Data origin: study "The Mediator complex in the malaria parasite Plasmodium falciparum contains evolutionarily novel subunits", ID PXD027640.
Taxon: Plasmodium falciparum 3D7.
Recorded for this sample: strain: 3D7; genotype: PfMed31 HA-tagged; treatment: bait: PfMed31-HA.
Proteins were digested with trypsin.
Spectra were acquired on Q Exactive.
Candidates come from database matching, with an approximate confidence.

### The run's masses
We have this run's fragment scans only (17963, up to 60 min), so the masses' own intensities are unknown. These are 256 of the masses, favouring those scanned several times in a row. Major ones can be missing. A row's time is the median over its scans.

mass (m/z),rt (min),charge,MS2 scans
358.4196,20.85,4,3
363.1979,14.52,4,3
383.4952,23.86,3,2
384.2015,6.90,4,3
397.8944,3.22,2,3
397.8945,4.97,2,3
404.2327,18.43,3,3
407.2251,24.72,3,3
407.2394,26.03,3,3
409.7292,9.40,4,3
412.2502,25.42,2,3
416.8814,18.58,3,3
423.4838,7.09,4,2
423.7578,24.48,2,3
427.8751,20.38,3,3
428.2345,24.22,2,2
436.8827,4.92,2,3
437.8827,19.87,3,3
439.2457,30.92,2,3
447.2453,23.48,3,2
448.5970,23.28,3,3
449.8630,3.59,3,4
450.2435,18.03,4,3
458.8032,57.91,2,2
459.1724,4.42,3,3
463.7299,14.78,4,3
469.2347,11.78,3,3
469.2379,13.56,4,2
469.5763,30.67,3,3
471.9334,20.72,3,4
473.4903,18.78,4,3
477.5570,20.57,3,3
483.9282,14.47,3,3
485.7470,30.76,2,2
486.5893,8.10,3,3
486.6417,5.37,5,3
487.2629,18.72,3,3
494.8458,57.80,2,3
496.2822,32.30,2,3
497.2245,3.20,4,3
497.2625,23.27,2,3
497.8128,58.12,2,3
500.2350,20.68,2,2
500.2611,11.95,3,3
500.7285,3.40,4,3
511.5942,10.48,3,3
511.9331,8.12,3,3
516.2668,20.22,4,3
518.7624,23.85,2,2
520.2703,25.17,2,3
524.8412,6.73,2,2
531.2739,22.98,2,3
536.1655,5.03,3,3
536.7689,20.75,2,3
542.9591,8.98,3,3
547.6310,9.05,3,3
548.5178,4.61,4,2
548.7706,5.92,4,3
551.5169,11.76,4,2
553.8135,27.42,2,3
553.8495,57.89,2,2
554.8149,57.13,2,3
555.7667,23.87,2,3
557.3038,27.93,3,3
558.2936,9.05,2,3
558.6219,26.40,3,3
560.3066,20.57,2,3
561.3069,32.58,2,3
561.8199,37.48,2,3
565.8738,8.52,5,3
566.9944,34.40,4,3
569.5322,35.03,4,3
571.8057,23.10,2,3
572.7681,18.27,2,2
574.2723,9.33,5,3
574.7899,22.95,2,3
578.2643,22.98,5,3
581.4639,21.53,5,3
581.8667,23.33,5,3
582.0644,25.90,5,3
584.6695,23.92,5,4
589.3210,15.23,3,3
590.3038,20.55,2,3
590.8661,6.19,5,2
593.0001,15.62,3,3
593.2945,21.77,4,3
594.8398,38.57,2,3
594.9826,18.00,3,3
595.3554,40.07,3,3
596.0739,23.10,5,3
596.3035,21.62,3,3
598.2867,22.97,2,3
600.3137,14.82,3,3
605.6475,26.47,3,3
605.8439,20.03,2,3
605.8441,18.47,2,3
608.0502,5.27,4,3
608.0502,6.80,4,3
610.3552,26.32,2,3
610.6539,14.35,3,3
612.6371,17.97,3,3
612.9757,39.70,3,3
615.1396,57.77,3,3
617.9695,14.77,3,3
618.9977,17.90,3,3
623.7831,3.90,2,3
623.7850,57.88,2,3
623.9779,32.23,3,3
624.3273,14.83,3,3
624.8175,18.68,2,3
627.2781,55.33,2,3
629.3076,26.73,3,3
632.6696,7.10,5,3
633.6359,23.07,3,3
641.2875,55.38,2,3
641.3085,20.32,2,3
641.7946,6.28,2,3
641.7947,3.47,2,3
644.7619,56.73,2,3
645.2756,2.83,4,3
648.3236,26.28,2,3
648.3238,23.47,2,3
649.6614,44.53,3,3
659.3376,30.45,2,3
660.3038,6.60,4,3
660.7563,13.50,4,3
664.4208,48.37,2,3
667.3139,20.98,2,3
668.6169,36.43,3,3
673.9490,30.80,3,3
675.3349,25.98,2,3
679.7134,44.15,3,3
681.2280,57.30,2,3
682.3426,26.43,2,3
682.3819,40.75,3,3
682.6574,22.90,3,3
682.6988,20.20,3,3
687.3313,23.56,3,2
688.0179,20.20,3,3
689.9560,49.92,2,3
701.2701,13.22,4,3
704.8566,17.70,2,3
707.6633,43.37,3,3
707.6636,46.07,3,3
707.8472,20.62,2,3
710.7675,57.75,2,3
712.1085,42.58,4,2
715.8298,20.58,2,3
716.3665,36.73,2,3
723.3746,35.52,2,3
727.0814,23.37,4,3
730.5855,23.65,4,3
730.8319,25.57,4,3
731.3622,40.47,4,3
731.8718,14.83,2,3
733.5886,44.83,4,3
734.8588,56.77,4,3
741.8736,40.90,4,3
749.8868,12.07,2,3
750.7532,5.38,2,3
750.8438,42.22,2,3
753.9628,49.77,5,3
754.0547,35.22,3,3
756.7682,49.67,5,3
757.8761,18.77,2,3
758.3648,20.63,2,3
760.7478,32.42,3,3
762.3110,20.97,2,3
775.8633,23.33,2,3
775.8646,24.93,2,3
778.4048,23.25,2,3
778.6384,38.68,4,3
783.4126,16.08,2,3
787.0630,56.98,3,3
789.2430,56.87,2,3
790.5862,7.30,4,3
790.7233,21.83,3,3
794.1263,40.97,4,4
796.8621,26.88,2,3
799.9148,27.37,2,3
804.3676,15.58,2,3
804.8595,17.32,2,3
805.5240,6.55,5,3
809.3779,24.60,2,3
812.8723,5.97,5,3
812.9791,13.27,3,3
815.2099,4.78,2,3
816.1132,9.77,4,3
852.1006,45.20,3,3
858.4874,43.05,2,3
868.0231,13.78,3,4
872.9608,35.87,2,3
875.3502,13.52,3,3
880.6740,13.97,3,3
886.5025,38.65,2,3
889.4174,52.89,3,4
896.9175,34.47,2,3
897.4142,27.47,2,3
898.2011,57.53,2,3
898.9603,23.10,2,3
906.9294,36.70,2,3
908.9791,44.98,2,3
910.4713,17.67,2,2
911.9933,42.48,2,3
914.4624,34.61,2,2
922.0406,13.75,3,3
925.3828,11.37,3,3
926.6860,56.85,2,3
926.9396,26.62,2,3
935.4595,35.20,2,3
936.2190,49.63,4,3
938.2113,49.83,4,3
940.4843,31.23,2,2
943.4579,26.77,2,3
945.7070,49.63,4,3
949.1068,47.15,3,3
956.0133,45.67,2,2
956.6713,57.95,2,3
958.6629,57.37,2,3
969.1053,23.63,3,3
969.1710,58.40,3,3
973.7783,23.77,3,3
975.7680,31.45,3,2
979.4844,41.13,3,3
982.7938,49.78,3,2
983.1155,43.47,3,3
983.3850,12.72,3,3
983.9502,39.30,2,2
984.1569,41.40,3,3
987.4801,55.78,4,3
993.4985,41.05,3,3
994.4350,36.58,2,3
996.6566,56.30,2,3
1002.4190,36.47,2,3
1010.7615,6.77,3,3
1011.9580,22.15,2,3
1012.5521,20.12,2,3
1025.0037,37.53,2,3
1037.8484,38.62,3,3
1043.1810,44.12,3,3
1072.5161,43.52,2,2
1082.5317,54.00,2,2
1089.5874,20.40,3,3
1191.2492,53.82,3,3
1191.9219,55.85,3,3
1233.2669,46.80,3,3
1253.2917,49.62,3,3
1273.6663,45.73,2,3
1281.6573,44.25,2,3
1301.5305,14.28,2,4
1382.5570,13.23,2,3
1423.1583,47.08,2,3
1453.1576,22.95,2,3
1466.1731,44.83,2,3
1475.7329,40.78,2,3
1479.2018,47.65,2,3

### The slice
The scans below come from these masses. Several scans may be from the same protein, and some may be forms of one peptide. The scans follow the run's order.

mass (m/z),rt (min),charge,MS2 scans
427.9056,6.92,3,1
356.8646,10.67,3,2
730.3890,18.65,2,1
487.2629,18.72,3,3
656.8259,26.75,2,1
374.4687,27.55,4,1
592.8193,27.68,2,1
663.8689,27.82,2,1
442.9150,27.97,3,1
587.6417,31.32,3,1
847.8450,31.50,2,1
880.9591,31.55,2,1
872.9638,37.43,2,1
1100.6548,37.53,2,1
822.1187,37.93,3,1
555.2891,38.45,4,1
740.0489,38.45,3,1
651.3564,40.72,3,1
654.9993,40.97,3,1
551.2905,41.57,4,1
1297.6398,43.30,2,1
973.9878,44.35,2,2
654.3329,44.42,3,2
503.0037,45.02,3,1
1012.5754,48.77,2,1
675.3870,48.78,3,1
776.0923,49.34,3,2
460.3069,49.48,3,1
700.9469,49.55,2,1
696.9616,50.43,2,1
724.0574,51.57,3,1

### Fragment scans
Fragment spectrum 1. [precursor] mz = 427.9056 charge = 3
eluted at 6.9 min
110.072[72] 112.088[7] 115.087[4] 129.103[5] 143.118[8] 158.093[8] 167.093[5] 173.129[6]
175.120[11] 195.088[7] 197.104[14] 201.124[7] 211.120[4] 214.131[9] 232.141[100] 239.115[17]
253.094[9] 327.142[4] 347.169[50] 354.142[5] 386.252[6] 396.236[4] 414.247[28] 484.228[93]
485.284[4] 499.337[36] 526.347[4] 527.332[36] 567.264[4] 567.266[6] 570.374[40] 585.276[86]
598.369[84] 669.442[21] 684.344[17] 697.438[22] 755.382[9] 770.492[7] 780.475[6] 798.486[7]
Assigned peaks: {"y1": 175.120, "y2": 232.141, "y3": 347.169, "y4": 484.228, "y5": 585.276, "y6": 684.344, "y7": 755.382, "b2": 214.131, "b4": 414.247, "b5": 527.332, "b6": 598.369, "b7": 697.438, "b8": 798.486, "y1-NH3": 158.093, "y5-H2O": 567.264, "b2-NH3": 197.104, "b4-H2O": 396.236, "b8-H2O": 780.475, "a4": 386.252, "a5": 499.337, "a6": 570.374, "a7": 669.442, "a8": 770.492, "int. LS-CO": 173.129, "int. LS": 201.124, "int. TH-CO": 211.120, "int. TH": 239.115, "int. HD": 253.094, "int. THD": 354.142, "imm H": 110.072, "imm R-NH3": 112.088}
Shortlist: {"GRLSIAVTHDGR": "99%"}
Source protein: 40S ribosomal protein S4 (PF3D7_1105400, Q8IIU8)

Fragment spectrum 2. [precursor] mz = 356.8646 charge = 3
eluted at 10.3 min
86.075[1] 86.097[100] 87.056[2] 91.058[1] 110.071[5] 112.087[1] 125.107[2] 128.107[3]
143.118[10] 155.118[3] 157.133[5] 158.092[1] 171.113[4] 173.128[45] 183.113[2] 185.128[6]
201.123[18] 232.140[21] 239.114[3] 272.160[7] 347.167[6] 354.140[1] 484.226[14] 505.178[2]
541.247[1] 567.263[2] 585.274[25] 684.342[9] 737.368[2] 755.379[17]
Compared with scan 1, the neutral mass is about 213.12 Da lighter. Shared peaks include scan 1's y2, y3, y4, y5, y6 and y7. Moved by the same mass: that scan's b4 to 201.123 (b2 here).
Assigned peaks: {"y2": 232.140, "y3": 347.167, "y4": 484.226, "y5": 585.274, "y6": 684.342, "y7": 755.379, "b2": 201.123, "y1-NH3": 158.092, "y5-H2O": 567.263, "y7-H2O": 737.368, "b2-H2O": 183.113, "a2": 173.128, "int. AV-CO": 143.118, "int. IA-CO": 157.133, "int. AV": 171.113, "int. IA": 185.128, "int. TH": 239.114, "int. SIA": 272.160, "int. THD": 354.140, "imm L/I": 86.097, "imm H": 110.071, "imm R-NH3": 112.087}
Shortlist: {"LSIAVTHDGR": "99%"}
Source protein: 40S ribosomal protein S4 (PF3D7_1105400, Q8IIU8)

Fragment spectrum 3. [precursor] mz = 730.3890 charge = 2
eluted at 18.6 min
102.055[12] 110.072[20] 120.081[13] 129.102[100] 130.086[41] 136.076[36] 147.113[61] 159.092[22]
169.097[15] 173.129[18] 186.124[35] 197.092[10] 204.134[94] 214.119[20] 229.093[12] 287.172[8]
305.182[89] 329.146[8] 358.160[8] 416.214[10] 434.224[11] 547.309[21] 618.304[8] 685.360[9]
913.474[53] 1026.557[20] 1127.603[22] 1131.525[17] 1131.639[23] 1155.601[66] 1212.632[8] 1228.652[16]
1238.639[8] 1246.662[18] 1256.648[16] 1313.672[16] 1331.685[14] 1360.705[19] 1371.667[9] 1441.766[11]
Assigned peaks: {"y1": 147.113, "y2": 204.134, "y3": 305.182, "y4": 434.224, "y5": 547.309, "y10": 1131.639, "y11": 1246.662, "y12": 1360.705, "b2": 214.119, "b3": 329.146, "b6": 685.360, "b8": 913.474, "b9": 1026.557, "b10": 1155.601, "b11": 1256.648, "b12": 1313.672, "y1-H2O": 129.102, "y1-NH3": 130.086, "y3-H2O": 287.172, "y4-H2O": 416.214, "y11-H2O": 1228.652, "b2-NH3": 197.092, "b11-H2O": 1238.639, "a2": 186.124, "a10": 1127.603, "int. DLE": 358.160, "imm E": 102.055}
Shortlist: {"VNDTVRLDLETGK": "99%"}
Source protein: 40S ribosomal protein S4 (PF3D7_1105400, Q8IIU8)

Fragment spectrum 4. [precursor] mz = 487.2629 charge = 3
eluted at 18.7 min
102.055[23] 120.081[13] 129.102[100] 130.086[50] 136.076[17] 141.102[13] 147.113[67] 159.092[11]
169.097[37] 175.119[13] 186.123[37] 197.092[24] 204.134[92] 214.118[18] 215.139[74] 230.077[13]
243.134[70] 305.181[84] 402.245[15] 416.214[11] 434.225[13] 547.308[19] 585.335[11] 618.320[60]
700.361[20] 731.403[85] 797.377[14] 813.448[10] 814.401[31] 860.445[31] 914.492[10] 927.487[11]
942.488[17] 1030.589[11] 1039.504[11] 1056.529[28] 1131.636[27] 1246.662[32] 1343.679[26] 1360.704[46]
The same neutral mass as scan 3, at another charge and at about the same time. Shared peaks include that scan's y1, y2, y3, y4, y5, y10, y11 and y12.
Assigned peaks: {"y1": 147.113, "y2": 204.134, "y3": 305.181, "y4": 434.225, "y5": 547.308, "y9": 1030.589, "y10": 1131.636, "y11": 1246.662, "y12": 1360.704, "b2": 214.118, "y1-H2O": 129.102, "y1-NH3": 130.086, "y4-H2O": 416.214, "y8-NH3": 914.492, "y12-NH3": 1343.679, "b2-NH3": 197.092, "a2": 186.123, "int. LE-CO": 215.139, "int. ND": 230.077, "int. LE": 243.134, "imm E": 102.055}
Shortlist: {"VNDTVRLDLETGK": "99%"}
Source protein: 40S ribosomal protein S4 (PF3D7_1105400, Q8IIU8)

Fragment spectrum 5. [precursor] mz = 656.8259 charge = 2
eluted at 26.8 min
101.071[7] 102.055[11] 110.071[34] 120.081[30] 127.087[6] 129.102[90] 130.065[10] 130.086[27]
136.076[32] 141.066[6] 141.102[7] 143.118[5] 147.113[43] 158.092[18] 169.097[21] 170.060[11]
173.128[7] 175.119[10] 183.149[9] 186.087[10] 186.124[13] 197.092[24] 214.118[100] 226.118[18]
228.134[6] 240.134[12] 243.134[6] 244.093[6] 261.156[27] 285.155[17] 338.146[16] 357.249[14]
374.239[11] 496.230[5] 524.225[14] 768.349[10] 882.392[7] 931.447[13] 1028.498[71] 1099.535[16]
Assigned peaks: {"y1": 147.113, "y2": 261.156, "y3": 374.239, "y7": 931.447, "y8": 1028.498, "y9": 1099.535, "b2": 214.118, "b3": 285.155, "y1-H2O": 129.102, "y1-NH3": 130.086, "b2-NH3": 197.092, "a2": 186.124, "int. AP-CO": 141.102, "int. NA-CO": 158.092, "int. AP": 169.097, "int. NA": 186.087, "int. LN": 228.134, "int. PSHWM[Oxidation]L": 768.349, "imm H": 110.071}
Shortlist: {"VNAPSHWM[Oxidation]LNK": "98%"}
Source protein: 40S ribosomal protein S4 (PF3D7_1105400, Q8IIU8)

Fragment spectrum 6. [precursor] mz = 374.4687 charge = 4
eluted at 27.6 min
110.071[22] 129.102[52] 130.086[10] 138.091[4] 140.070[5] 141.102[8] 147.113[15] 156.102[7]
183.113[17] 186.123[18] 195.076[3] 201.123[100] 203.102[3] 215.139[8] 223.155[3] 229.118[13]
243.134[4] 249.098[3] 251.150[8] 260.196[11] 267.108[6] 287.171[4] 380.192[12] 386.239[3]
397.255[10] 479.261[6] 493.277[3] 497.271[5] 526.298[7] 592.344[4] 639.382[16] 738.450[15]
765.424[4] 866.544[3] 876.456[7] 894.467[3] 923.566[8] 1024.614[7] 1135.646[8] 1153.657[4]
Assigned peaks: {"y1": 147.113, "y2": 260.196, "y3": 397.255, "y4": 526.298, "y5": 639.382, "y6": 738.450, "y7": 866.544, "y8": 923.566, "y9": 1024.614, "y10": 1153.657, "b2": 229.118, "y1-H2O": 129.102, "y1-NH3": 130.086, "y10-H2O": 1135.646, "a2": 201.123, "int. GK": 186.123, "int. LE-CO": 215.139, "int. HL-CO": 223.155, "int. LE": 243.134, "int. EH-H2O": 249.098, "int. HL": 251.150, "int. EH": 267.108, "int. TGK": 287.171, "int. LEH": 380.192, "int. TGKV": 386.239, "int. VLEH": 479.261, "int. LEHL": 493.277, "imm H": 110.071}
Shortlist: {"LDLETGKVLEHLK": "99%"}
Source protein: 40S ribosomal protein S4 (PF3D7_1105400, Q8IIU8)

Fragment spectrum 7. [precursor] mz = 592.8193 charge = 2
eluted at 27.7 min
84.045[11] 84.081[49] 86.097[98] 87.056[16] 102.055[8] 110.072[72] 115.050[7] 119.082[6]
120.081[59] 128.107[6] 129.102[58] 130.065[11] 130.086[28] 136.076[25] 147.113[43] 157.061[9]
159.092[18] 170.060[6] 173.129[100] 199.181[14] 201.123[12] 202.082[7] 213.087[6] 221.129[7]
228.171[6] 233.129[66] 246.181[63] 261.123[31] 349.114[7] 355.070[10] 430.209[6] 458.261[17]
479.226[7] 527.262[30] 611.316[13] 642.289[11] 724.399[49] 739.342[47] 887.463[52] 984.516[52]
Assigned peaks: {"y1": 147.113, "y2": 246.181, "y4": 458.261, "y5": 611.316, "y6": 724.399, "y7": 887.463, "y8": 984.516, "b2": 201.123, "y1-H2O": 129.102, "y1-NH3": 130.086, "y2-H2O": 228.171, "a2": 173.129, "int. PD": 213.087, "int. PY-CO": 233.129, "int. PY": 261.123, "int. YIH[Oxidation]": 430.209, "int. IH[Oxidation]PD": 479.226, "int. PYIH[Oxidation]": 527.262, "int. PYIH[Oxidation]PD": 739.342, "imm K-NH3": 84.081, "imm L/I": 86.097, "imm H": 110.072, "imm Y": 136.076}
Shortlist: {"SIPYIH[Oxidation]PDVK": "75%", "something else": "25%"}
Source protein: 40S ribosomal protein S4 (PF3D7_1105400, Q8IIU8), if the peptide is right

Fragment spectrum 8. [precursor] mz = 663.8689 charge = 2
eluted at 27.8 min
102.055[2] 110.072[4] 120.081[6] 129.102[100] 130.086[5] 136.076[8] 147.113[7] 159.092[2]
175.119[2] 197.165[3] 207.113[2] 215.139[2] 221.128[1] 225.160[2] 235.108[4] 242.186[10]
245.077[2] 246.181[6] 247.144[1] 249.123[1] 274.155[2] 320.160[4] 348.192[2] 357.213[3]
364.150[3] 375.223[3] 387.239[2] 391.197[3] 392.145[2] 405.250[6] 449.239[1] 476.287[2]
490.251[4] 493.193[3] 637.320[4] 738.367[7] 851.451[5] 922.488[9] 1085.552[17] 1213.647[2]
Assigned peaks: {"y1": 147.113, "y2": 246.181, "y3": 375.223, "y4": 490.251, "y5": 637.320, "y6": 738.367, "y7": 851.451, "y8": 922.488, "y9": 1085.552, "y10": 1213.647, "b2": 242.186, "b3": 405.250, "b4": 476.287, "y1-H2O": 129.102, "y1-NH3": 130.086, "y3-H2O": 357.213, "b2-NH3": 225.160, "b3-H2O": 387.239, "int. YA-CO": 207.113, "int. LT": 215.139, "int. TF-CO": 221.128, "int. YA": 235.108, "int. DE": 245.077, "int. TF": 249.123, "int. YAL": 348.192, "int. TFD": 364.150, "int. FDE": 392.145, "int. YALT": 449.239, "int. TFDE": 493.193, "imm E": 102.055, "imm F": 120.081, "imm Y": 136.076}
Shortlist: {"LKYALTFDEVK": "99%"}
Source protein: 40S ribosomal protein S4 (PF3D7_1105400, Q8IIU8)

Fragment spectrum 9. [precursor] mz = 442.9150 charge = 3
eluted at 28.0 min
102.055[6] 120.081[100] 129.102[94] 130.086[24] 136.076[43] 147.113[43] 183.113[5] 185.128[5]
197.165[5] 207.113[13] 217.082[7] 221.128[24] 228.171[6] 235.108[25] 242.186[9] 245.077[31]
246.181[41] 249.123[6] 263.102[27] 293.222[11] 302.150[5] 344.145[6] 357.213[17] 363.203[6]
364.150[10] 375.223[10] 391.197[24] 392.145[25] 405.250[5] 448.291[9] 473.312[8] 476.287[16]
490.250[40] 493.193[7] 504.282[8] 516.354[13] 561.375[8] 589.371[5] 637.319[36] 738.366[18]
Same neutral mass as scan 8, at another charge and at about the same time. The peaks in common include scan 8's b3, b4, y1, y2, y3, y4, y5 and y6.
Assigned peaks: {"y1": 147.113, "y2": 246.181, "y3": 375.223, "y4": 490.250, "y5": 637.319, "y6": 738.366, "b2": 242.186, "b3": 405.250, "b4": 476.287, "b5": 589.371, "y1-H2O": 129.102, "y1-NH3": 130.086, "y2-H2O": 228.171, "y3-H2O": 357.213, "a4": 448.291, "a5": 561.375, "int. AL": 185.128, "int. YA-CO": 207.113, "int. DE-CO": 217.082, "int. TF-CO": 221.128, "int. YA": 235.108, "int. DE": 245.077, "int. TF": 249.123, "int. FD": 263.102, "int. DEV": 344.145, "int. KYA": 363.203, "int. TFD": 364.150, "int. FDE": 392.145, "int. TFDE": 493.193, "imm E": 102.055, "imm F": 120.081, "imm Y": 136.076}
Shortlist: {"LKYALTFDEVK": "99%"}
Source protein: 40S ribosomal protein S4 (PF3D7_1105400, Q8IIU8)

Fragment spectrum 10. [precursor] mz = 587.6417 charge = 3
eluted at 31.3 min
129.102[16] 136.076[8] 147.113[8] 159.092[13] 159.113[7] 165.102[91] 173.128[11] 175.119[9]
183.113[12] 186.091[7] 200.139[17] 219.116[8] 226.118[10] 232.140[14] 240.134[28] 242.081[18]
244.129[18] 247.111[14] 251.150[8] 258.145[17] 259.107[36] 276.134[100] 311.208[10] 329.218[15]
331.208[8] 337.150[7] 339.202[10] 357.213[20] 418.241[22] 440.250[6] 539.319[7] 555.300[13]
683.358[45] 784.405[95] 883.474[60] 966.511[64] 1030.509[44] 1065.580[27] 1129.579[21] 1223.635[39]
Assigned peaks: {"y1": 175.119, "y2": 232.140, "y3": 331.208, "y4": 418.241, "y5": 555.300, "y7": 683.358, "y8": 784.405, "y9": 883.474, "y10": 1030.509, "y11": 1129.579, "b2": 276.134, "y10-CH4SO": 966.511, "y11-CH4SO": 1065.580, "b2-NH3": 259.107, "int. VM[Oxidation]-CO": 219.116, "int. VGS-H2O": 226.118, "int. GSL-H2O": 240.134, "int. VGS": 244.129, "int. VM[Oxidation]": 247.111, "int. GSL": 258.145, "int. VGSL": 357.213}
Shortlist: {"FQVGSLVM[Oxidation]VTAGHSVGR": "99%"}
Source protein: 40S ribosomal protein S4 (PF3D7_1105400, Q8IIU8)

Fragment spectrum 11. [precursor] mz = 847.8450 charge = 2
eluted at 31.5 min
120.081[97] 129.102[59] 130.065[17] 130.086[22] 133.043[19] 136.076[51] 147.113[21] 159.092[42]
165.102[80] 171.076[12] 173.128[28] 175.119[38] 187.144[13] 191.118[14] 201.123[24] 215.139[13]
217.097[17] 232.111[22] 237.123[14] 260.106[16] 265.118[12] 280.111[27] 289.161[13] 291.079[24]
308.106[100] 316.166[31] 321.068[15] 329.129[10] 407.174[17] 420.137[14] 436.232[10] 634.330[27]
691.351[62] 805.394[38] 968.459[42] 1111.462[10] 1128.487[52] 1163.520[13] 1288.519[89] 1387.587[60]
Assigned peaks: {"y1": 175.119, "y2": 289.161, "y3": 436.232, "y5": 634.330, "y6": 691.351, "y7": 805.394, "y8": 968.459, "y9": 1128.487, "y10": 1288.519, "y11": 1387.587, "b2": 308.106, "b3": 407.174, "y9-NH3": 1111.462, "a2": 280.111, "int. C[Carbamidomethyl]V-CO": 232.111, "int. C[Carbamidomethyl]V": 260.106, "int. C[Carbamidomethyl]C[Carbamidomethyl]": 321.068, "int. C[Carbamidomethyl]VC[Carbamidomethyl]": 420.137, "imm F": 120.081, "imm C(cam)": 133.043, "imm Y": 136.076}
Shortlist: {"FC[Carbamidomethyl]VC[Carbamidomethyl]C[Carbamidomethyl]YNGPTFNR": "99%"}
Source protein: Shewanella-like protein phosphatase 2 (PF3D7_1206000, Q8I5Y5)

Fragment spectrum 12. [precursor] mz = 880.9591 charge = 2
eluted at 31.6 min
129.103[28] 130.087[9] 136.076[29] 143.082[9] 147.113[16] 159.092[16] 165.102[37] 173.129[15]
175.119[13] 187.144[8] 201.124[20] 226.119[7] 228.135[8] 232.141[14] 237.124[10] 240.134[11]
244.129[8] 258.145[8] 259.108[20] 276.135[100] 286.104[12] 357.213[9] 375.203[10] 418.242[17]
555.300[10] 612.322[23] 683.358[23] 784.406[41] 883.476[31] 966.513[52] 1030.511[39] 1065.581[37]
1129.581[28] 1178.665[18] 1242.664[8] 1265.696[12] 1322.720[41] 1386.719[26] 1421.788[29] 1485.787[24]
The same neutral mass as scan 10, at another charge and at about the same time. Recurring here: that scan's y2, y4, y5, y7, y8, y9, y10 and y11.
Assigned peaks: {"y1": 175.119, "y2": 232.141, "y4": 418.242, "y5": 555.300, "y6": 612.322, "y7": 683.358, "y8": 784.406, "y9": 883.476, "y10": 1030.511, "y11": 1129.581, "y12": 1242.664, "y14": 1386.719, "y15": 1485.787, "b2": 276.135, "b3": 375.203, "y10-CH4SO": 966.513, "y11-CH4SO": 1065.581, "y12-CH4SO": 1178.665, "y13-CH4SO": 1265.696, "y14-CH4SO": 1322.720, "y15-CH4SO": 1421.788, "b2-NH3": 259.108, "int. SL-CO": 173.129, "int. SL": 201.124, "int. VGS-H2O": 226.119, "int. QV": 228.135, "int. GSL-H2O": 240.134, "int. VGS": 244.129, "int. GSL": 258.145, "int. VGSL": 357.213}
Shortlist: {"FQVGSLVM[Oxidation]VTAGHSVGR": "99%"}
Source protein: 40S ribosomal protein S4 (PF3D7_1105400, Q8IIU8)

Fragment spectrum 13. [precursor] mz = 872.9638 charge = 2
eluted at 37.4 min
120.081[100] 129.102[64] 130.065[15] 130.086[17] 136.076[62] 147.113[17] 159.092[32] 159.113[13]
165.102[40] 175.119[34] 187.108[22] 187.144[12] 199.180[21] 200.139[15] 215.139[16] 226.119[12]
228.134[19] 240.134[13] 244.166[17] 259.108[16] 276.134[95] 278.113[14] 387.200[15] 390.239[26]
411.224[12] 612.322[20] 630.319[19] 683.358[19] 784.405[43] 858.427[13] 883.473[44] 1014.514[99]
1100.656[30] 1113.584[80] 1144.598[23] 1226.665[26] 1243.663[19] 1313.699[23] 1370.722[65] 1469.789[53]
Compared with scan 10, the neutral mass is about 15.99 Da lighter. The peaks in common include scan 10's b2, y1, y7, y8 and y9. Moved by the same mass: scan 10's y10 to 1014.514, y11 to 1113.584.
Assigned peaks: {"y1": 175.119, "y6": 612.322, "y7": 683.358, "y8": 784.405, "y9": 883.473, "y10": 1014.514, "y11": 1113.584, "y12": 1226.665, "y13": 1313.699, "y14": 1370.722, "y15": 1469.789, "b2": 276.134, "b2-NH3": 259.108, "int. SV-CO": 159.113, "int. SV": 187.108, "int. QV-CO": 200.139, "int. QV": 228.134, "imm F": 120.081}
Shortlist: {"FQVGSLVMVTAGHSVGR": "99%"}
Source protein: 40S ribosomal protein S4 (PF3D7_1105400, Q8IIU8)

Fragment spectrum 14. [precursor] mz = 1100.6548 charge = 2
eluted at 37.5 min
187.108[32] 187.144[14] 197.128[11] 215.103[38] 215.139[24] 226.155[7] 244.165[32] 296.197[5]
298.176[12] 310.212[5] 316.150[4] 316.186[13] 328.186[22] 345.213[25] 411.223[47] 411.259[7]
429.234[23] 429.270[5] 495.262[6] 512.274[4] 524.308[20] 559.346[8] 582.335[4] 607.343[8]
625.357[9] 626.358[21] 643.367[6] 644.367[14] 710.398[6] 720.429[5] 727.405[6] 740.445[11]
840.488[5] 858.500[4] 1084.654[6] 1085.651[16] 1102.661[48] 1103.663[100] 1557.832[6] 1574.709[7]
Assigned peaks: -
Shortlist: no confident match

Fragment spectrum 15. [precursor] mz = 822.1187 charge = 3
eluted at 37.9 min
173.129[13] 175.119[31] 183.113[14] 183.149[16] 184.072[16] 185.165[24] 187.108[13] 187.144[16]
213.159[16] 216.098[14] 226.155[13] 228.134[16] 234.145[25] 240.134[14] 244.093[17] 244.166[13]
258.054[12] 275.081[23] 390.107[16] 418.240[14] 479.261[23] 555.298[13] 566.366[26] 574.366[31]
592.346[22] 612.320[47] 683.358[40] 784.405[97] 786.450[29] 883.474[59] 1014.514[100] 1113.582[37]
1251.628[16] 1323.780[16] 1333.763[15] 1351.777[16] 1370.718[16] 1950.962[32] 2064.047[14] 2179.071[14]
Relative to scan 13, this peptide measures about 719.42 Da heavier. Shared peaks include that scan's y1, y6, y7, y8, y9, y10, y11 and y14.
Assigned peaks: {"y1": 175.119, "y4": 418.240, "y5": 555.298, "y6": 612.320, "y7": 683.358, "y8": 784.405, "y9": 883.474, "y10": 1014.514, "y11": 1113.582, "y14": 1370.718, "b2": 213.159, "b4": 479.261, "b4 2+": 240.134, "b5": 592.346, "b12": 1351.777, "b12-H2O": 1333.763, "a2": 185.165, "a12": 1323.780, "int. SV": 187.108, "int. QV": 228.134}
Shortlist: {"VLEHLKFQVGSLVMVTAGHSVGR": "99%"}
Source protein: 40S ribosomal protein S4 (PF3D7_1105400, Q8IIU8)

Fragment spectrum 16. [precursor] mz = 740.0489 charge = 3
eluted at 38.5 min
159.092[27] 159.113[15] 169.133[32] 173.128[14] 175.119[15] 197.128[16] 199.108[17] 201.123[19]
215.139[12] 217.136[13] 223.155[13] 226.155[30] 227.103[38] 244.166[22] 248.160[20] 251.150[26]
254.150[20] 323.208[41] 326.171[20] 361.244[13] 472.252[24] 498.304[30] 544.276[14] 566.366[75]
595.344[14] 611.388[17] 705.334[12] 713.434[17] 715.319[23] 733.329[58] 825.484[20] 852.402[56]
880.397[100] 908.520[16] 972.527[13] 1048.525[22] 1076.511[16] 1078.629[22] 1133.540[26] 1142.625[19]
Assigned peaks: {"y2": 248.160, "y3": 361.244, "y4": 498.304, "y5": 611.388, "y7": 825.484, "y8": 972.527, "y10": 1142.625, "b4": 472.252, "b6": 733.329, "b7": 880.397, "b9": 1076.511, "b10": 1133.540, "y8-CH4SO": 908.520, "y10-CH4SO": 1078.629, "b6-H2O": 715.319, "b15-NH3 2+": 852.402, "a6": 705.334, "a9": 1048.525, "int. PV-CO": 169.133, "int. PV": 197.128, "int. IT": 215.139, "int. IH-CO": 223.155, "int. IH": 251.150, "int. PVG": 254.150}
Shortlist: {"VRTDC[Carbamidomethyl]TFPVGLM[Oxidation]DVIHITK": "99%"}
Source protein: 40S ribosomal protein S4 (PF3D7_1105400, Q8IIU8)

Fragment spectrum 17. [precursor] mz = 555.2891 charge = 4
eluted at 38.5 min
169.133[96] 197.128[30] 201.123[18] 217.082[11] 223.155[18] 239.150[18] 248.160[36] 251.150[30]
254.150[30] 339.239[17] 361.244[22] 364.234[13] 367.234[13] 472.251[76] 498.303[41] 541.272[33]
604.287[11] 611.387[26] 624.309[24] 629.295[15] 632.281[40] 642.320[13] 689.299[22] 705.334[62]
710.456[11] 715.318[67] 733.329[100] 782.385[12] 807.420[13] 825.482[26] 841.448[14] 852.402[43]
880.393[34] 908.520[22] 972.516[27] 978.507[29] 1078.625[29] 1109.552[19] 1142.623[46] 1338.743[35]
The same neutral mass as scan 16, in a different charge state and at about the same time. The peaks in common include scan 16's b7, y2, y3, y4, y5, y7, y8 and y10.
Assigned peaks: {"y2": 248.160, "y3": 361.244, "y4": 498.303, "y5": 611.387, "y6": 710.456, "y7": 825.482, "y8": 972.516, "y10": 1142.623, "y12": 1338.743, "b4": 472.251, "b5": 632.281, "b6": 733.329, "b7": 880.393, "y8-CH4SO": 908.520, "y10-CH4SO": 1078.625, "b2-NH3": 239.150, "b6-H2O": 715.318, "b15-NH3 2+": 852.402, "a5": 604.287, "a6": 705.334, "int. PV-CO": 169.133, "int. PV": 197.128, "int. TD": 217.082, "int. IH-CO": 223.155, "int. IH": 251.150, "int. PVG": 254.150, "int. IHI": 364.234, "int. PVGL": 367.234, "int. PVGLM[Oxidation]D": 629.295}
Shortlist: {"VRTDC[Carbamidomethyl]TFPVGLM[Oxidation]DVIHITK": "99%"}
Source protein: 40S ribosomal protein S4 (PF3D7_1105400, Q8IIU8)

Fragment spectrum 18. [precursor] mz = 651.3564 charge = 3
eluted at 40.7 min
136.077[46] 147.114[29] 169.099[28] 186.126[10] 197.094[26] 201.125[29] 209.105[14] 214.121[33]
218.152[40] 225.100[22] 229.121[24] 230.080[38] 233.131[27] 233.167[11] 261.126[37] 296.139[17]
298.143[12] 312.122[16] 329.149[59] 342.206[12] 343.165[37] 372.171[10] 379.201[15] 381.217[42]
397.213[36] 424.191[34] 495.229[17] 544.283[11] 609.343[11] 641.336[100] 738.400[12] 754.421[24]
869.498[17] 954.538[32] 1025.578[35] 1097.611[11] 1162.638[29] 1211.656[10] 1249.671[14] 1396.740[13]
Assigned peaks: {"y1": 147.114, "y2": 218.152, "y3": 381.217, "y4": 544.283, "y5": 641.336, "y6": 754.421, "y8": 954.538, "y9": 1025.578, "y10": 1162.638, "y11": 1249.671, "y12": 1396.740, "b2": 214.121, "b3": 329.149, "y2-NH3": 201.125, "b2-NH3": 197.094, "b3-NH3": 312.122, "a2": 186.126, "int. HA": 209.105, "int. SH": 225.100, "int. DI": 229.121, "int. ND": 230.080, "int. PY-CO": 233.131, "int. PY": 261.126, "int. SHA": 296.139, "int. DIL": 342.206, "int. NDI": 343.165, "int. FSH": 372.171, "int. PYY": 424.191, "int. PYYA": 495.229, "imm Y": 136.077}
Shortlist: {"VNDILFSHASILPYYAK picked at isotope +1": "90%"}
Source protein: Shewanella-like protein phosphatase 2 (PF3D7_1206000, Q8I5Y5)

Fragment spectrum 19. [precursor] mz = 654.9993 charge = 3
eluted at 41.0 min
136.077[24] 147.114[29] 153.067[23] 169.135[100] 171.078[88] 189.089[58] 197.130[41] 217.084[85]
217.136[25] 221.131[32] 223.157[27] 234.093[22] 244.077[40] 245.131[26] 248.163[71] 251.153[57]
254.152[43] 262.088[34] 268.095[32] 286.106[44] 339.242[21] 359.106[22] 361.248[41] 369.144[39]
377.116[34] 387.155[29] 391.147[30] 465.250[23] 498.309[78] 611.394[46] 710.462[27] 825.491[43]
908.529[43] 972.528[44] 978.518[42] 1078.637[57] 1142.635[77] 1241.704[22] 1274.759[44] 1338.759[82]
Compared with scan 16, this peptide measures about 255.15 Da lighter. Shared peaks include that scan's y2, y3, y4, y5, y7, y8 and y10.
Assigned peaks: {"y1": 147.114, "y2": 248.163, "y3": 361.248, "y4": 498.309, "y5": 611.394, "y6": 710.462, "y7": 825.491, "y8": 972.528, "y10": 1142.635, "y11": 1241.704, "y12": 1338.759, "b2": 217.084, "b3": 377.116, "y8-CH4SO": 908.529, "y10-CH4SO": 1078.637, "y12-CH4SO": 1274.759, "b3-H2O": 359.106, "a2": 189.089, "int. PV-CO": 169.135, "int. PV": 197.130, "int. FP-CO": 217.136, "int. IH-CO": 223.157, "int. C[Carbamidomethyl]T-CO": 234.093, "int. C[Carbamidomethyl]T-H2O": 244.077, "int. FP": 245.131, "int. IH": 251.153, "int. PVG": 254.152, "int. C[Carbamidomethyl]T": 262.088, "int. DVIH": 465.250}
Shortlist: {"TDC[Carbamidomethyl]TFPVGLM[Oxidation]DVIHITK": "90%"}
Source protein: 40S ribosomal protein S4 (PF3D7_1105400, Q8IIU8)

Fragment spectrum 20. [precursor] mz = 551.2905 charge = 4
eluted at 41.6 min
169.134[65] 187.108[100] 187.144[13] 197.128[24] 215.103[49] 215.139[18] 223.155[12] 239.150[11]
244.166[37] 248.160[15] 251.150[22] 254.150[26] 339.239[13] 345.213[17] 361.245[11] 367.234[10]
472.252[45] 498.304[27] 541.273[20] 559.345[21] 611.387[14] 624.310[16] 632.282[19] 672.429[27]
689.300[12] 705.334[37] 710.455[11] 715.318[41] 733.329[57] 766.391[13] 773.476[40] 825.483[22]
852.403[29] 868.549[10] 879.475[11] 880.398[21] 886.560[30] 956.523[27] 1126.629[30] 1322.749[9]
Against scan 16, the neutral mass is about 15.99 Da lighter. Recurring here: scan 16's b4, b6, b7, y2, y3, y4, y5 and y7. Moved by the same mass: scan 16's y8 to 956.523, y10 to 1126.629.
Assigned peaks: {"y2": 248.160, "y3": 361.245, "y4": 498.304, "y5": 611.387, "y6": 710.455, "y7": 825.483, "y8": 956.523, "y10": 1126.629, "y12": 1322.749, "b4": 472.252, "b5": 632.282, "b6": 733.329, "b7": 880.398, "b2-NH3": 239.150, "b6-H2O": 715.318, "a6": 705.334, "a7": 852.403, "int. PVG": 254.150, "int. PVGL": 367.234}
Shortlist: {"VRTDC[Carbamidomethyl]TFPVGLMDVIHITK": "99%"}
Source protein: 40S ribosomal protein S4 (PF3D7_1105400, Q8IIU8)
Probable co-eluting peptide: DVLTITLTPK/2 at m/z 550.83, with b2 215.103, y2 244.166, y3 345.213, y5 559.345, y6 672.429, y7 773.476, y8 886.560

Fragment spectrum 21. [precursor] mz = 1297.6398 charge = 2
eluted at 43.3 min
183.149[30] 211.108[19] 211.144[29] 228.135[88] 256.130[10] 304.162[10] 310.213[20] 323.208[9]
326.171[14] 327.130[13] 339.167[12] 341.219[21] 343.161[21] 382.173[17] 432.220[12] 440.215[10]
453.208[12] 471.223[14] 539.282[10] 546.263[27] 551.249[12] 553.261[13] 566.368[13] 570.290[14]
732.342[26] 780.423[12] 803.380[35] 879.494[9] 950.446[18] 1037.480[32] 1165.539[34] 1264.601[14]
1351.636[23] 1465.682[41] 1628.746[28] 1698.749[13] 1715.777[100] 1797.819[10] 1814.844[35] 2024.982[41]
Assigned peaks: {"y2": 304.162, "y3": 432.220, "y4": 546.263, "y5": 732.342, "y6": 803.380, "y7": 950.446, "y8": 1037.480, "y9": 1165.539, "y10": 1264.601, "y11": 1351.636, "y12": 1465.682, "y13": 1628.746, "y14": 1715.777, "y15": 1814.844, "y17": 2024.982, "b2": 228.135, "b3": 341.219, "b5": 570.290, "b7": 780.423, "b8": 879.494, "y14-NH3": 1698.749, "y15-NH3": 1797.819, "b2-NH3": 211.108, "b3-H2O": 323.208, "b5-NH3": 553.261, "int. PI-CO": 183.149, "int. PI": 211.144, "int. PIV": 310.213, "int. DPI": 326.171, "int. NDP": 327.130, "int. LND": 343.161, "int. LNDP": 440.215, "int. QLND": 471.223}
Shortlist: {"VQLNDPIVSYNSVQSFAWNQER": "99%"}
Source protein: Calcyclin-binding protein (PF3D7_1238100, Q8I542)

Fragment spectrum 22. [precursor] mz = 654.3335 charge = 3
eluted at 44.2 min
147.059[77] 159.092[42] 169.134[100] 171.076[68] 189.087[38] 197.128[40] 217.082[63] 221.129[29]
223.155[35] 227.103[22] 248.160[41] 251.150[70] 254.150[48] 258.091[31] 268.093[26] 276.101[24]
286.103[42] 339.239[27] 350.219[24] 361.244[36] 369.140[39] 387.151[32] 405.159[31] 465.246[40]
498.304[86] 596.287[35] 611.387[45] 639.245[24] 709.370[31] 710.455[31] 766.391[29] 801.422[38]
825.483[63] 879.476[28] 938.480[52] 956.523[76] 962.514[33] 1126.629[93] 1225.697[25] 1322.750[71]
Compared with scan 19, this peptide measures about 2.00 Da lighter. The peaks in common include scan 19's b2, y2, y3, y4, y5, y6 and y7.
Assigned peaks: {"y2": 248.160, "y3": 361.244, "y4": 498.304, "y5": 611.387, "y6": 710.455, "y7": 825.483, "y8": 956.523, "y10": 1126.629, "y11": 1225.697, "y12": 1322.750, "b2": 217.082, "b5": 639.245, "a2": 189.087, "int. PVG": 254.150, "int. VIH": 350.219, "int. DVIH": 465.246}
Shortlist: {"TDC[Propionamide]TFPVGLMDVIHITK": "70%", "something else": "30%"}
Source protein: 40S ribosomal protein S4 (PF3D7_1105400, Q8IIU8), if the peptide is right

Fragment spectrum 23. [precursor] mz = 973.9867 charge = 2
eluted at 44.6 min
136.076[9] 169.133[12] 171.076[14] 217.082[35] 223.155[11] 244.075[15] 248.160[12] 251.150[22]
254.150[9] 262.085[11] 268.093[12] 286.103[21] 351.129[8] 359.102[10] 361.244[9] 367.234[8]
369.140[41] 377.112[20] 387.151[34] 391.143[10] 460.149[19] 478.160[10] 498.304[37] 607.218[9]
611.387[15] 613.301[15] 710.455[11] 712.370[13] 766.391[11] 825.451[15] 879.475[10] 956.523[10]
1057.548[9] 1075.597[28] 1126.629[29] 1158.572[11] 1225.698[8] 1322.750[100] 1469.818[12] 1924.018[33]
Relative to scan 19, the neutral mass is about 16.02 Da lighter. The peaks in common include that scan's b2, b3, y2, y3, y4, y5 and y6. Moved by the same mass: that scan's y8 to 956.523, y10 to 1126.629, y11 to 1225.698, y12 to 1322.750.
Assigned peaks: {"y2": 248.160, "y3": 361.244, "y4": 498.304, "y5": 611.387, "y6": 710.455, "y8": 956.523, "y10": 1126.629, "y11": 1225.698, "y12": 1322.750, "y13": 1469.818, "b2": 217.082, "b3": 377.112, "b4": 478.160, "b3-H2O": 359.102, "b4-H2O": 460.149, "b5-H2O": 607.218, "int. IH-CO": 223.155, "int. C[Carbamidomethyl]T-H2O": 244.075, "int. IH": 251.150, "int. PVG": 254.150, "int. C[Carbamidomethyl]T": 262.085, "int. PVGL": 367.234, "int. PVGLMD": 613.301}
Shortlist: {"TDC[Carbamidomethyl]TFPVGLMDVIHITK": "99%"}
Source protein: 40S ribosomal protein S4 (PF3D7_1105400, Q8IIU8)

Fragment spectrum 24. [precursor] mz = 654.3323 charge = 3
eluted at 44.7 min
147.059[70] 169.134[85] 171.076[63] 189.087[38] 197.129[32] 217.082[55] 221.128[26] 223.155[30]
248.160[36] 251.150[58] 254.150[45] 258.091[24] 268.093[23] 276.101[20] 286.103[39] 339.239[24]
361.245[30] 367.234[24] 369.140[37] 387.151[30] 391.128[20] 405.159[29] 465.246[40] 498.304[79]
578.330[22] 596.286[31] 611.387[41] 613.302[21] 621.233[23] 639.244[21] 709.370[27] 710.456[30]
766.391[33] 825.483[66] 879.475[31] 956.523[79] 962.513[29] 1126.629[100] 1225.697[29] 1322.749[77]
Against scan 23, this peptide measures about 14.02 Da heavier. The peaks in common include that scan's y3, y4, y5, y6, y8, y10, y11 and y12. Moved by the same mass: scan 23's b3 to 391.128.
Assigned peaks: {"y2": 248.160, "y3": 361.245, "y4": 498.304, "y5": 611.387, "y6": 710.456, "y7": 825.483, "y8": 956.523, "y10": 1126.629, "y11": 1225.697, "y12": 1322.749, "b2": 217.082, "b3": 391.128, "b5": 639.244, "b5-H2O": 621.233, "a2": 189.087, "int. PV-CO": 169.134, "int. PV": 197.129, "int. IH-CO": 223.155, "int. IH": 251.150, "int. PVG": 254.150, "int. C[Propionamide]T-H2O": 258.091, "int. C[Propionamide]T": 276.101, "int. PVGL": 367.234, "int. DVIH": 465.246, "int. PVGLMD": 613.302}
Shortlist: {"TDC[Propionamide]TFPVGLMDVIHITK": "90%"}
Source protein: 40S ribosomal protein S4 (PF3D7_1105400, Q8IIU8)

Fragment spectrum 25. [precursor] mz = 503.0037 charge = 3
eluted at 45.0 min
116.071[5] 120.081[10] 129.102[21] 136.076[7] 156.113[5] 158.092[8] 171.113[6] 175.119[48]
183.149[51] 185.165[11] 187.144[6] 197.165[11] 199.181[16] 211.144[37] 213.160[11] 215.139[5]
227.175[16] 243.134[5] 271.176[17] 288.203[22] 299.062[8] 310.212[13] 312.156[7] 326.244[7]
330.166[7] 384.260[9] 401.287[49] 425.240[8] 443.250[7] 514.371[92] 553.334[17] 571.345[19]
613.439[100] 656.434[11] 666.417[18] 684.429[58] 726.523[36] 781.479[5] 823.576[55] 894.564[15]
Assigned peaks: {"y1": 175.119, "y2": 288.203, "y3": 401.287, "y4": 514.371, "y5": 613.439, "y6": 726.523, "y7": 823.576, "b5": 571.345, "b6": 684.429, "b7": 781.479, "b8": 894.564, "y1-NH3": 158.092, "y2-NH3": 271.176, "y3-NH3": 384.260, "b5-H2O": 553.334, "b6-H2O": 666.417, "a6": 656.434, "int. IP-CO": 183.149, "int. LV-CO": 185.165, "int. LL-CO": 199.181, "int. IP": 211.144, "int. LV": 213.160, "int. LE-CO": 215.139, "int. LL": 227.175, "int. LE": 243.134, "int. PLV": 310.212, "int. LES-H2O": 312.156, "int. LVI": 326.244, "int. LES": 330.166, "int. LLES": 443.250}
Shortlist: {"KLLESIPLVILLR": "99%"}
Source protein: 40S ribosomal protein S4 (PF3D7_1105400, Q8IIU8)

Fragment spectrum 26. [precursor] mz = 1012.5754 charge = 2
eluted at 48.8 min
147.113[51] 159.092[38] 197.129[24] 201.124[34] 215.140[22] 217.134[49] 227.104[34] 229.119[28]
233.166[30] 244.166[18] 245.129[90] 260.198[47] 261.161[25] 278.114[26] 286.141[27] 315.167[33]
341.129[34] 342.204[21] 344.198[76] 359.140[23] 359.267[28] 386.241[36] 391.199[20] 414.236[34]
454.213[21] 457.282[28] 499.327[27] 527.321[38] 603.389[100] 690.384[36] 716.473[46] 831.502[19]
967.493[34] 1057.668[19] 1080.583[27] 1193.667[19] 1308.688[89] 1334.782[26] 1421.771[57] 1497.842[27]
Assigned peaks: {"y1": 147.113, "y2": 260.198, "y3": 359.267, "y5": 603.389, "y6": 716.473, "y7": 831.502, "y9": 1057.668, "y11": 1334.782, "y12": 1497.842, "b3": 315.167, "b4": 414.236, "b5": 527.321, "b6": 690.384, "b8": 967.493, "b9": 1080.583, "b10": 1193.667, "b11": 1308.688, "b12": 1421.771, "a4": 386.241, "a5": 499.327, "int. EV-CO": 201.124, "int. PF-CO": 217.134, "int. EV": 229.119, "int. PF": 245.129, "int. YN": 278.114, "int. GEV": 286.141, "int. EVL": 342.204, "int. PFV": 344.198, "int. LYN": 391.199, "int. LPFV": 457.282}
Shortlist: {"KGEVLYNYLLDLPFVIK": "99%"}
Source protein: Shewanella-like protein phosphatase 2 (PF3D7_1206000, Q8I5Y5)

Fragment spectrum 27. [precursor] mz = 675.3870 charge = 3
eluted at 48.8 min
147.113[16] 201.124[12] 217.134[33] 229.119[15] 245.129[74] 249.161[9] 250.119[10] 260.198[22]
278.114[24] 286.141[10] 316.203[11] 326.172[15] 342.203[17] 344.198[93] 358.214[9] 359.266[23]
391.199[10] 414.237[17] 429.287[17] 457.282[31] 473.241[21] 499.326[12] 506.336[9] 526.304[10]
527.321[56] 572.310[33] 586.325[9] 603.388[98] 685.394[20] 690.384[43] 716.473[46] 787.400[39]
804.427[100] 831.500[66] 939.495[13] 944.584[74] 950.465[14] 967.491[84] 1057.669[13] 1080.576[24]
The same neutral mass as scan 26, at another charge and at about the same time. The peaks in common include that scan's b9, y1, y2, y3, y5, y6, y7 and y9.
Assigned peaks: {"y1": 147.113, "y2": 260.198, "y3": 359.266, "y4": 506.336, "y5": 603.388, "y6": 716.473, "y7": 831.500, "y8": 944.584, "y9": 1057.669, "b4": 414.237, "b5": 527.321, "b6": 690.384, "b7": 804.427, "b8": 967.491, "b9": 1080.576, "b7-NH3": 787.400, "b8-NH3": 950.465, "a5": 499.326, "a8": 939.495, "int. EV-CO": 201.124, "int. PF-CO": 217.134, "int. EV": 229.119, "int. PF": 245.129, "int. YN-CO": 250.119, "int. YN": 278.114, "int. GEV": 286.141, "int. DLP": 326.172, "int. EVL": 342.203, "int. PFV": 344.198, "int. LPF": 358.214, "int. LYN": 391.199, "int. LPFV": 457.282, "int. DLPF": 473.241}
Shortlist: {"KGEVLYNYLLDLPFVIK": "99%"}
Source protein: Shewanella-like protein phosphatase 2 (PF3D7_1206000, Q8I5Y5)

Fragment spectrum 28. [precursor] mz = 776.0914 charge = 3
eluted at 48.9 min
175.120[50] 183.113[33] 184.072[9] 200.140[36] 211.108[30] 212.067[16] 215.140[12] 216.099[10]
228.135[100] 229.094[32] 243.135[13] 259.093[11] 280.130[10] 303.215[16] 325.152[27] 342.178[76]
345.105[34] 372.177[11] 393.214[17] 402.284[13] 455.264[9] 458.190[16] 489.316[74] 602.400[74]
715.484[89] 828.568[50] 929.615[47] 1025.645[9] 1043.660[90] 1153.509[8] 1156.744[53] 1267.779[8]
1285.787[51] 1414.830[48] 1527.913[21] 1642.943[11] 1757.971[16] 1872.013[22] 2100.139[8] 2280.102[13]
Assigned peaks: {"y1": 175.120, "y2": 303.215, "y3": 402.284, "y4": 489.316, "y5": 602.400, "y6": 715.484, "y7": 828.568, "y8": 929.615, "y9": 1043.660, "y10": 1156.744, "y11": 1285.787, "y12": 1414.830, "y13": 1527.913, "y14": 1642.943, "y15": 1757.971, "y16": 1872.013, "b2": 228.135, "b3": 342.178, "b4": 455.264, "y9-H2O": 1025.645, "y11-H2O": 1267.779, "b2-NH3": 211.108, "b3-NH3": 325.152, "b10-NH3": 1153.509, "a2": 200.140, "int. TL": 215.140, "int. NT": 216.099, "int. NN": 229.094, "int. LE": 243.135, "int. EE": 259.093, "int. NDD": 345.105, "int. LEE": 372.177, "int. LNDD": 458.190}
Shortlist: {"INNLNDDLEELNTLLLSVKR": "99%"}
Source protein: Calcyclin-binding protein (PF3D7_1238100, Q8I542)

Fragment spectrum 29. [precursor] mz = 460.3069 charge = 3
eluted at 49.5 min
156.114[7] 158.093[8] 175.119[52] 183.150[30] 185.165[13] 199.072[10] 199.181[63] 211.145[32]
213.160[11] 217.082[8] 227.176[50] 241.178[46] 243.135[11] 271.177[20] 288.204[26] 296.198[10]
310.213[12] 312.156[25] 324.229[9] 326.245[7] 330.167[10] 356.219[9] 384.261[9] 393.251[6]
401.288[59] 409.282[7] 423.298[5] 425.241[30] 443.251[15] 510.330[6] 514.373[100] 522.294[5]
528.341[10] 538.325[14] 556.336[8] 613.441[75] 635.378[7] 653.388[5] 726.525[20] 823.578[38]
Compared with scan 25, the neutral mass is about 128.09 Da lighter. The peaks in common include that scan's y1, y2, y3, y4, y5, y6 and y7. Shifted by that mass: scan 25's b5 to 443.251 (b4 here), b6 to 556.336 (b5 here), b7 to 653.388 (b6 here).
Assigned peaks: {"y1": 175.119, "y2": 288.204, "y3": 401.288, "y4": 514.373, "y5": 613.441, "y6": 726.525, "y7": 823.578, "b2": 227.176, "b3": 356.219, "b4": 443.251, "b5": 556.336, "b6": 653.388, "y1-NH3": 158.093, "y2-NH3": 271.177, "y3-NH3": 384.261, "b4-H2O": 425.241, "b5-H2O": 538.325, "b6-H2O": 635.378, "a2": 199.181, "a5": 528.341, "int. IP-CO": 183.150, "int. LV-CO": 185.165, "int. ES-H2O": 199.072, "int. IP": 211.145, "int. LV": 213.160, "int. ES": 217.082, "int. LE": 243.135, "int. PLV": 310.213, "int. LES-H2O": 312.156, "int. IPL": 324.229, "int. LVI": 326.245, "int. LES": 330.167, "int. IPLV": 423.298}
Shortlist: {"LLESIPLVILLR": "99%"}
Source protein: 40S ribosomal protein S4 (PF3D7_1105400, Q8IIU8)

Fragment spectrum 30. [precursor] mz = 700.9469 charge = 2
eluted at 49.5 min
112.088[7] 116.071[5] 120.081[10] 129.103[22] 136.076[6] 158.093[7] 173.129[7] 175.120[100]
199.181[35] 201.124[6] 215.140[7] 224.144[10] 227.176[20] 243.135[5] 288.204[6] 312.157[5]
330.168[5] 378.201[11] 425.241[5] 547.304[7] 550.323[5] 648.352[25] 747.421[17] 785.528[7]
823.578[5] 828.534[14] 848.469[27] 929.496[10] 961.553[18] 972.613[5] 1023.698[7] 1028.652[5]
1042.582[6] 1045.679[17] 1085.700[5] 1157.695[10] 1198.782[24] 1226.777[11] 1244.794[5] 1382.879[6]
Assigned peaks: {"y1": 175.120, "y2": 288.204, "y7": 823.578, "y9": 1023.698, "b2": 227.176, "b3": 378.201, "b11": 1226.777, "y1-NH3": 158.093, "y10-NH3": 1157.695, "a2": 199.181, "a11": 1198.782, "int. SI-CO": 173.129, "int. SI": 201.124, "imm R-NH3": 112.088}
Shortlist: {"LLESIPLVILLR + a sodium ion in place of a proton (+21.982 Da) (site open)": "40%", "something else": "60%"}
Source protein: 40S ribosomal protein S4 (PF3D7_1105400, Q8IIU8), if the peptide is right

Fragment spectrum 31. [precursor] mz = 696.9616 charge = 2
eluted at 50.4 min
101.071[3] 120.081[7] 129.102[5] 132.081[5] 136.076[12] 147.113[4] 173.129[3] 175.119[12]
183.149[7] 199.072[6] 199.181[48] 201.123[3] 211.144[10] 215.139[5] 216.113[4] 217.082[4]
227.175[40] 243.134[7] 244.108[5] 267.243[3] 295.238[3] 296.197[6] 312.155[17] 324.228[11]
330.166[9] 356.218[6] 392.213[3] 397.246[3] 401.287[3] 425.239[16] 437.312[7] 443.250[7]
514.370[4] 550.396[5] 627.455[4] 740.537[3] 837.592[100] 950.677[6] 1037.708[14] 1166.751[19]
Assigned peaks: -
Shortlist: unknown

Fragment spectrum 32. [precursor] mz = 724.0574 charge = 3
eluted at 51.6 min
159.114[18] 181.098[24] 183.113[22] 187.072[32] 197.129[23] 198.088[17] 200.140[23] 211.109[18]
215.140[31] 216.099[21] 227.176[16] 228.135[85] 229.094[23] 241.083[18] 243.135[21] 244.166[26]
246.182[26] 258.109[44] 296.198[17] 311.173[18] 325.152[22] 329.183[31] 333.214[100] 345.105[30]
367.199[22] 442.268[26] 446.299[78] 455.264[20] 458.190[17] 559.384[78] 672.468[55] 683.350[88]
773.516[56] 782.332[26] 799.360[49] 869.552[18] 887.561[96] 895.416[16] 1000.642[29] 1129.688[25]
Compared with scan 28, this peptide measures about 156.10 Da lighter. Recurring here: scan 28's b2 and b4. Shifted by that mass: scan 28's y3 to 246.182 (y2 here), y4 to 333.214 (y3 here), y5 to 446.299 (y4 here), y6 to 559.384 (y5 here), y7 to 672.468 (y6 here).
Assigned peaks: {"y2": 246.182, "y3": 333.214, "y4": 446.299, "y5": 559.384, "y6": 672.468, "y7": 773.516, "y8": 887.561, "y9": 1000.642, "y10": 1129.688, "b2": 228.135, "b4": 455.264, "b7": 799.360, "y4-NH3 2+": 215.140, "y8-H2O": 869.552, "b2-NH3": 211.109, "b3-NH3": 325.152, "b7-NH3": 782.332, "b8-NH3": 895.416, "a2": 200.140, "int. NT-H2O": 198.088, "int. NT": 216.099, "int. LL": 227.176, "int. NN": 229.094, "int. LE": 243.135, "int. LNT-H2O": 311.173, "int. LNT": 329.183, "int. NDD": 345.105, "int. LNTL": 442.268, "int. LNDD": 458.190}
Shortlist: {"INNLNDDLEELNTLLLSVK": "99%"}
Source protein: Calcyclin-binding protein (PF3D7_1238100, Q8I542)

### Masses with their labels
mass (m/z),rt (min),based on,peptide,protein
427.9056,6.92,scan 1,GRLSIAVTHDGR,40S ribosomal protein S4 (Q8IIU8)
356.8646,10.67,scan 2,LSIAVTHDGR,40S ribosomal protein S4 (Q8IIU8)
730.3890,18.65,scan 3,VNDTVRLDLETGK,40S ribosomal protein S4 (Q8IIU8)
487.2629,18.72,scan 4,VNDTVRLDLETGK,40S ribosomal protein S4 (Q8IIU8)
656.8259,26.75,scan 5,VNAPSHWM[Oxidation]LNK,40S ribosomal protein S4 (Q8IIU8)
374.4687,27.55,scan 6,LDLETGKVLEHLK,40S ribosomal protein S4 (Q8IIU8)
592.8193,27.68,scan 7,SIPYIH[Oxidation]PDVK (uncertain),"40S ribosomal protein S4 (Q8IIU8), if the peptide is right"
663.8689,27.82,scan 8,LKYALTFDEVK,40S ribosomal protein S4 (Q8IIU8)
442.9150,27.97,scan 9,LKYALTFDEVK,40S ribosomal protein S4 (Q8IIU8)
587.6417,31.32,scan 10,FQVGSLVM[Oxidation]VTAGHSVGR,40S ribosomal protein S4 (Q8IIU8)
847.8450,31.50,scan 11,FC[Carbamidomethyl]VC[Carbamidomethyl]C[Carbamidomethyl]YNGPTFNR,Shewanella-like protein phosphatase 2 (Q8I5Y5)
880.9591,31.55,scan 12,FQVGSLVM[Oxidation]VTAGHSVGR,40S ribosomal protein S4 (Q8IIU8)
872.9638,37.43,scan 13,FQVGSLVMVTAGHSVGR,40S ribosomal protein S4 (Q8IIU8)
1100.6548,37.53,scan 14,unassigned,-
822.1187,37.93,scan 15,VLEHLKFQVGSLVMVTAGHSVGR,40S ribosomal protein S4 (Q8IIU8)
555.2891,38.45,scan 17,VRTDC[Carbamidomethyl]TFPVGLM[Oxidation]DVIHITK,40S ribosomal protein S4 (Q8IIU8)
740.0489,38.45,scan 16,VRTDC[Carbamidomethyl]TFPVGLM[Oxidation]DVIHITK,40S ribosomal protein S4 (Q8IIU8)
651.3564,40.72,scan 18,VNDILFSHASILPYYAK picked at isotope +1,Shewanella-like protein phosphatase 2 (Q8I5Y5)
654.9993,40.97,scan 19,TDC[Carbamidomethyl]TFPVGLM[Oxidation]DVIHITK,40S ribosomal protein S4 (Q8IIU8)
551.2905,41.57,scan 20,VRTDC[Carbamidomethyl]TFPVGLMDVIHITK,40S ribosomal protein S4 (Q8IIU8)
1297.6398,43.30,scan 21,VQLNDPIVSYNSVQSFAWNQER,Calcyclin-binding protein (Q8I542)
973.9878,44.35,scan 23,TDC[Carbamidomethyl]TFPVGLMDVIHITK,40S ribosomal protein S4 (Q8IIU8)
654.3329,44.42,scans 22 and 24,TDC[Propionamide]TFPVGLMDVIHITK,40S ribosomal protein S4 (Q8IIU8)
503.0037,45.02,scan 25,KLLESIPLVILLR,40S ribosomal protein S4 (Q8IIU8)
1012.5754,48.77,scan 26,KGEVLYNYLLDLPFVIK,Shewanella-like protein phosphatase 2 (Q8I5Y5)
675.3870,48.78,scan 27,KGEVLYNYLLDLPFVIK,Shewanella-like protein phosphatase 2 (Q8I5Y5)
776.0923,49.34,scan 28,INNLNDDLEELNTLLLSVKR,Calcyclin-binding protein (Q8I542)
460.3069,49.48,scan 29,LLESIPLVILLR,40S ribosomal protein S4 (Q8IIU8)
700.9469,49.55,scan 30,"LLESIPLVILLR and a sodium ion in place of a proton (+21.982 Da), position not fixed by the fragments (only a guess)","40S ribosomal protein S4 (Q8IIU8), if the peptide is right"
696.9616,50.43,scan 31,unassigned,-
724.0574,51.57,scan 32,INNLNDDLEELNTLLLSVK,Calcyclin-binding protein (Q8I542)

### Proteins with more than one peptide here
- Scans 1, 2, 3, 4, 5, 6, 8, 9, 10, 12, 13, 15, 16, 17, 19, 20, 23, 24, 25 and 29: 12 peptides of 40S ribosomal protein S4 (PF3D7_1105400, Q8IIU8). These scans cover residues 12-22, 37-49, 52-62, 76-94, 134-145 and 156-191 of its 261 residues. Scans 7, 22 and 30 may belong here too.
- Scans 11, 18, 26 and 27: 3 peptides of Shewanella-like protein phosphatase 2 (PF3D7_1206000, Q8I5Y5). These scans cover residues 143-176 and 207-219 of its 304 residues.
- Scans 21, 28 and 32: 3 peptides of Calcyclin-binding protein (PF3D7_1238100, Q8I542). These scans cover residues 7-26 and 63-84 of its 228 residues.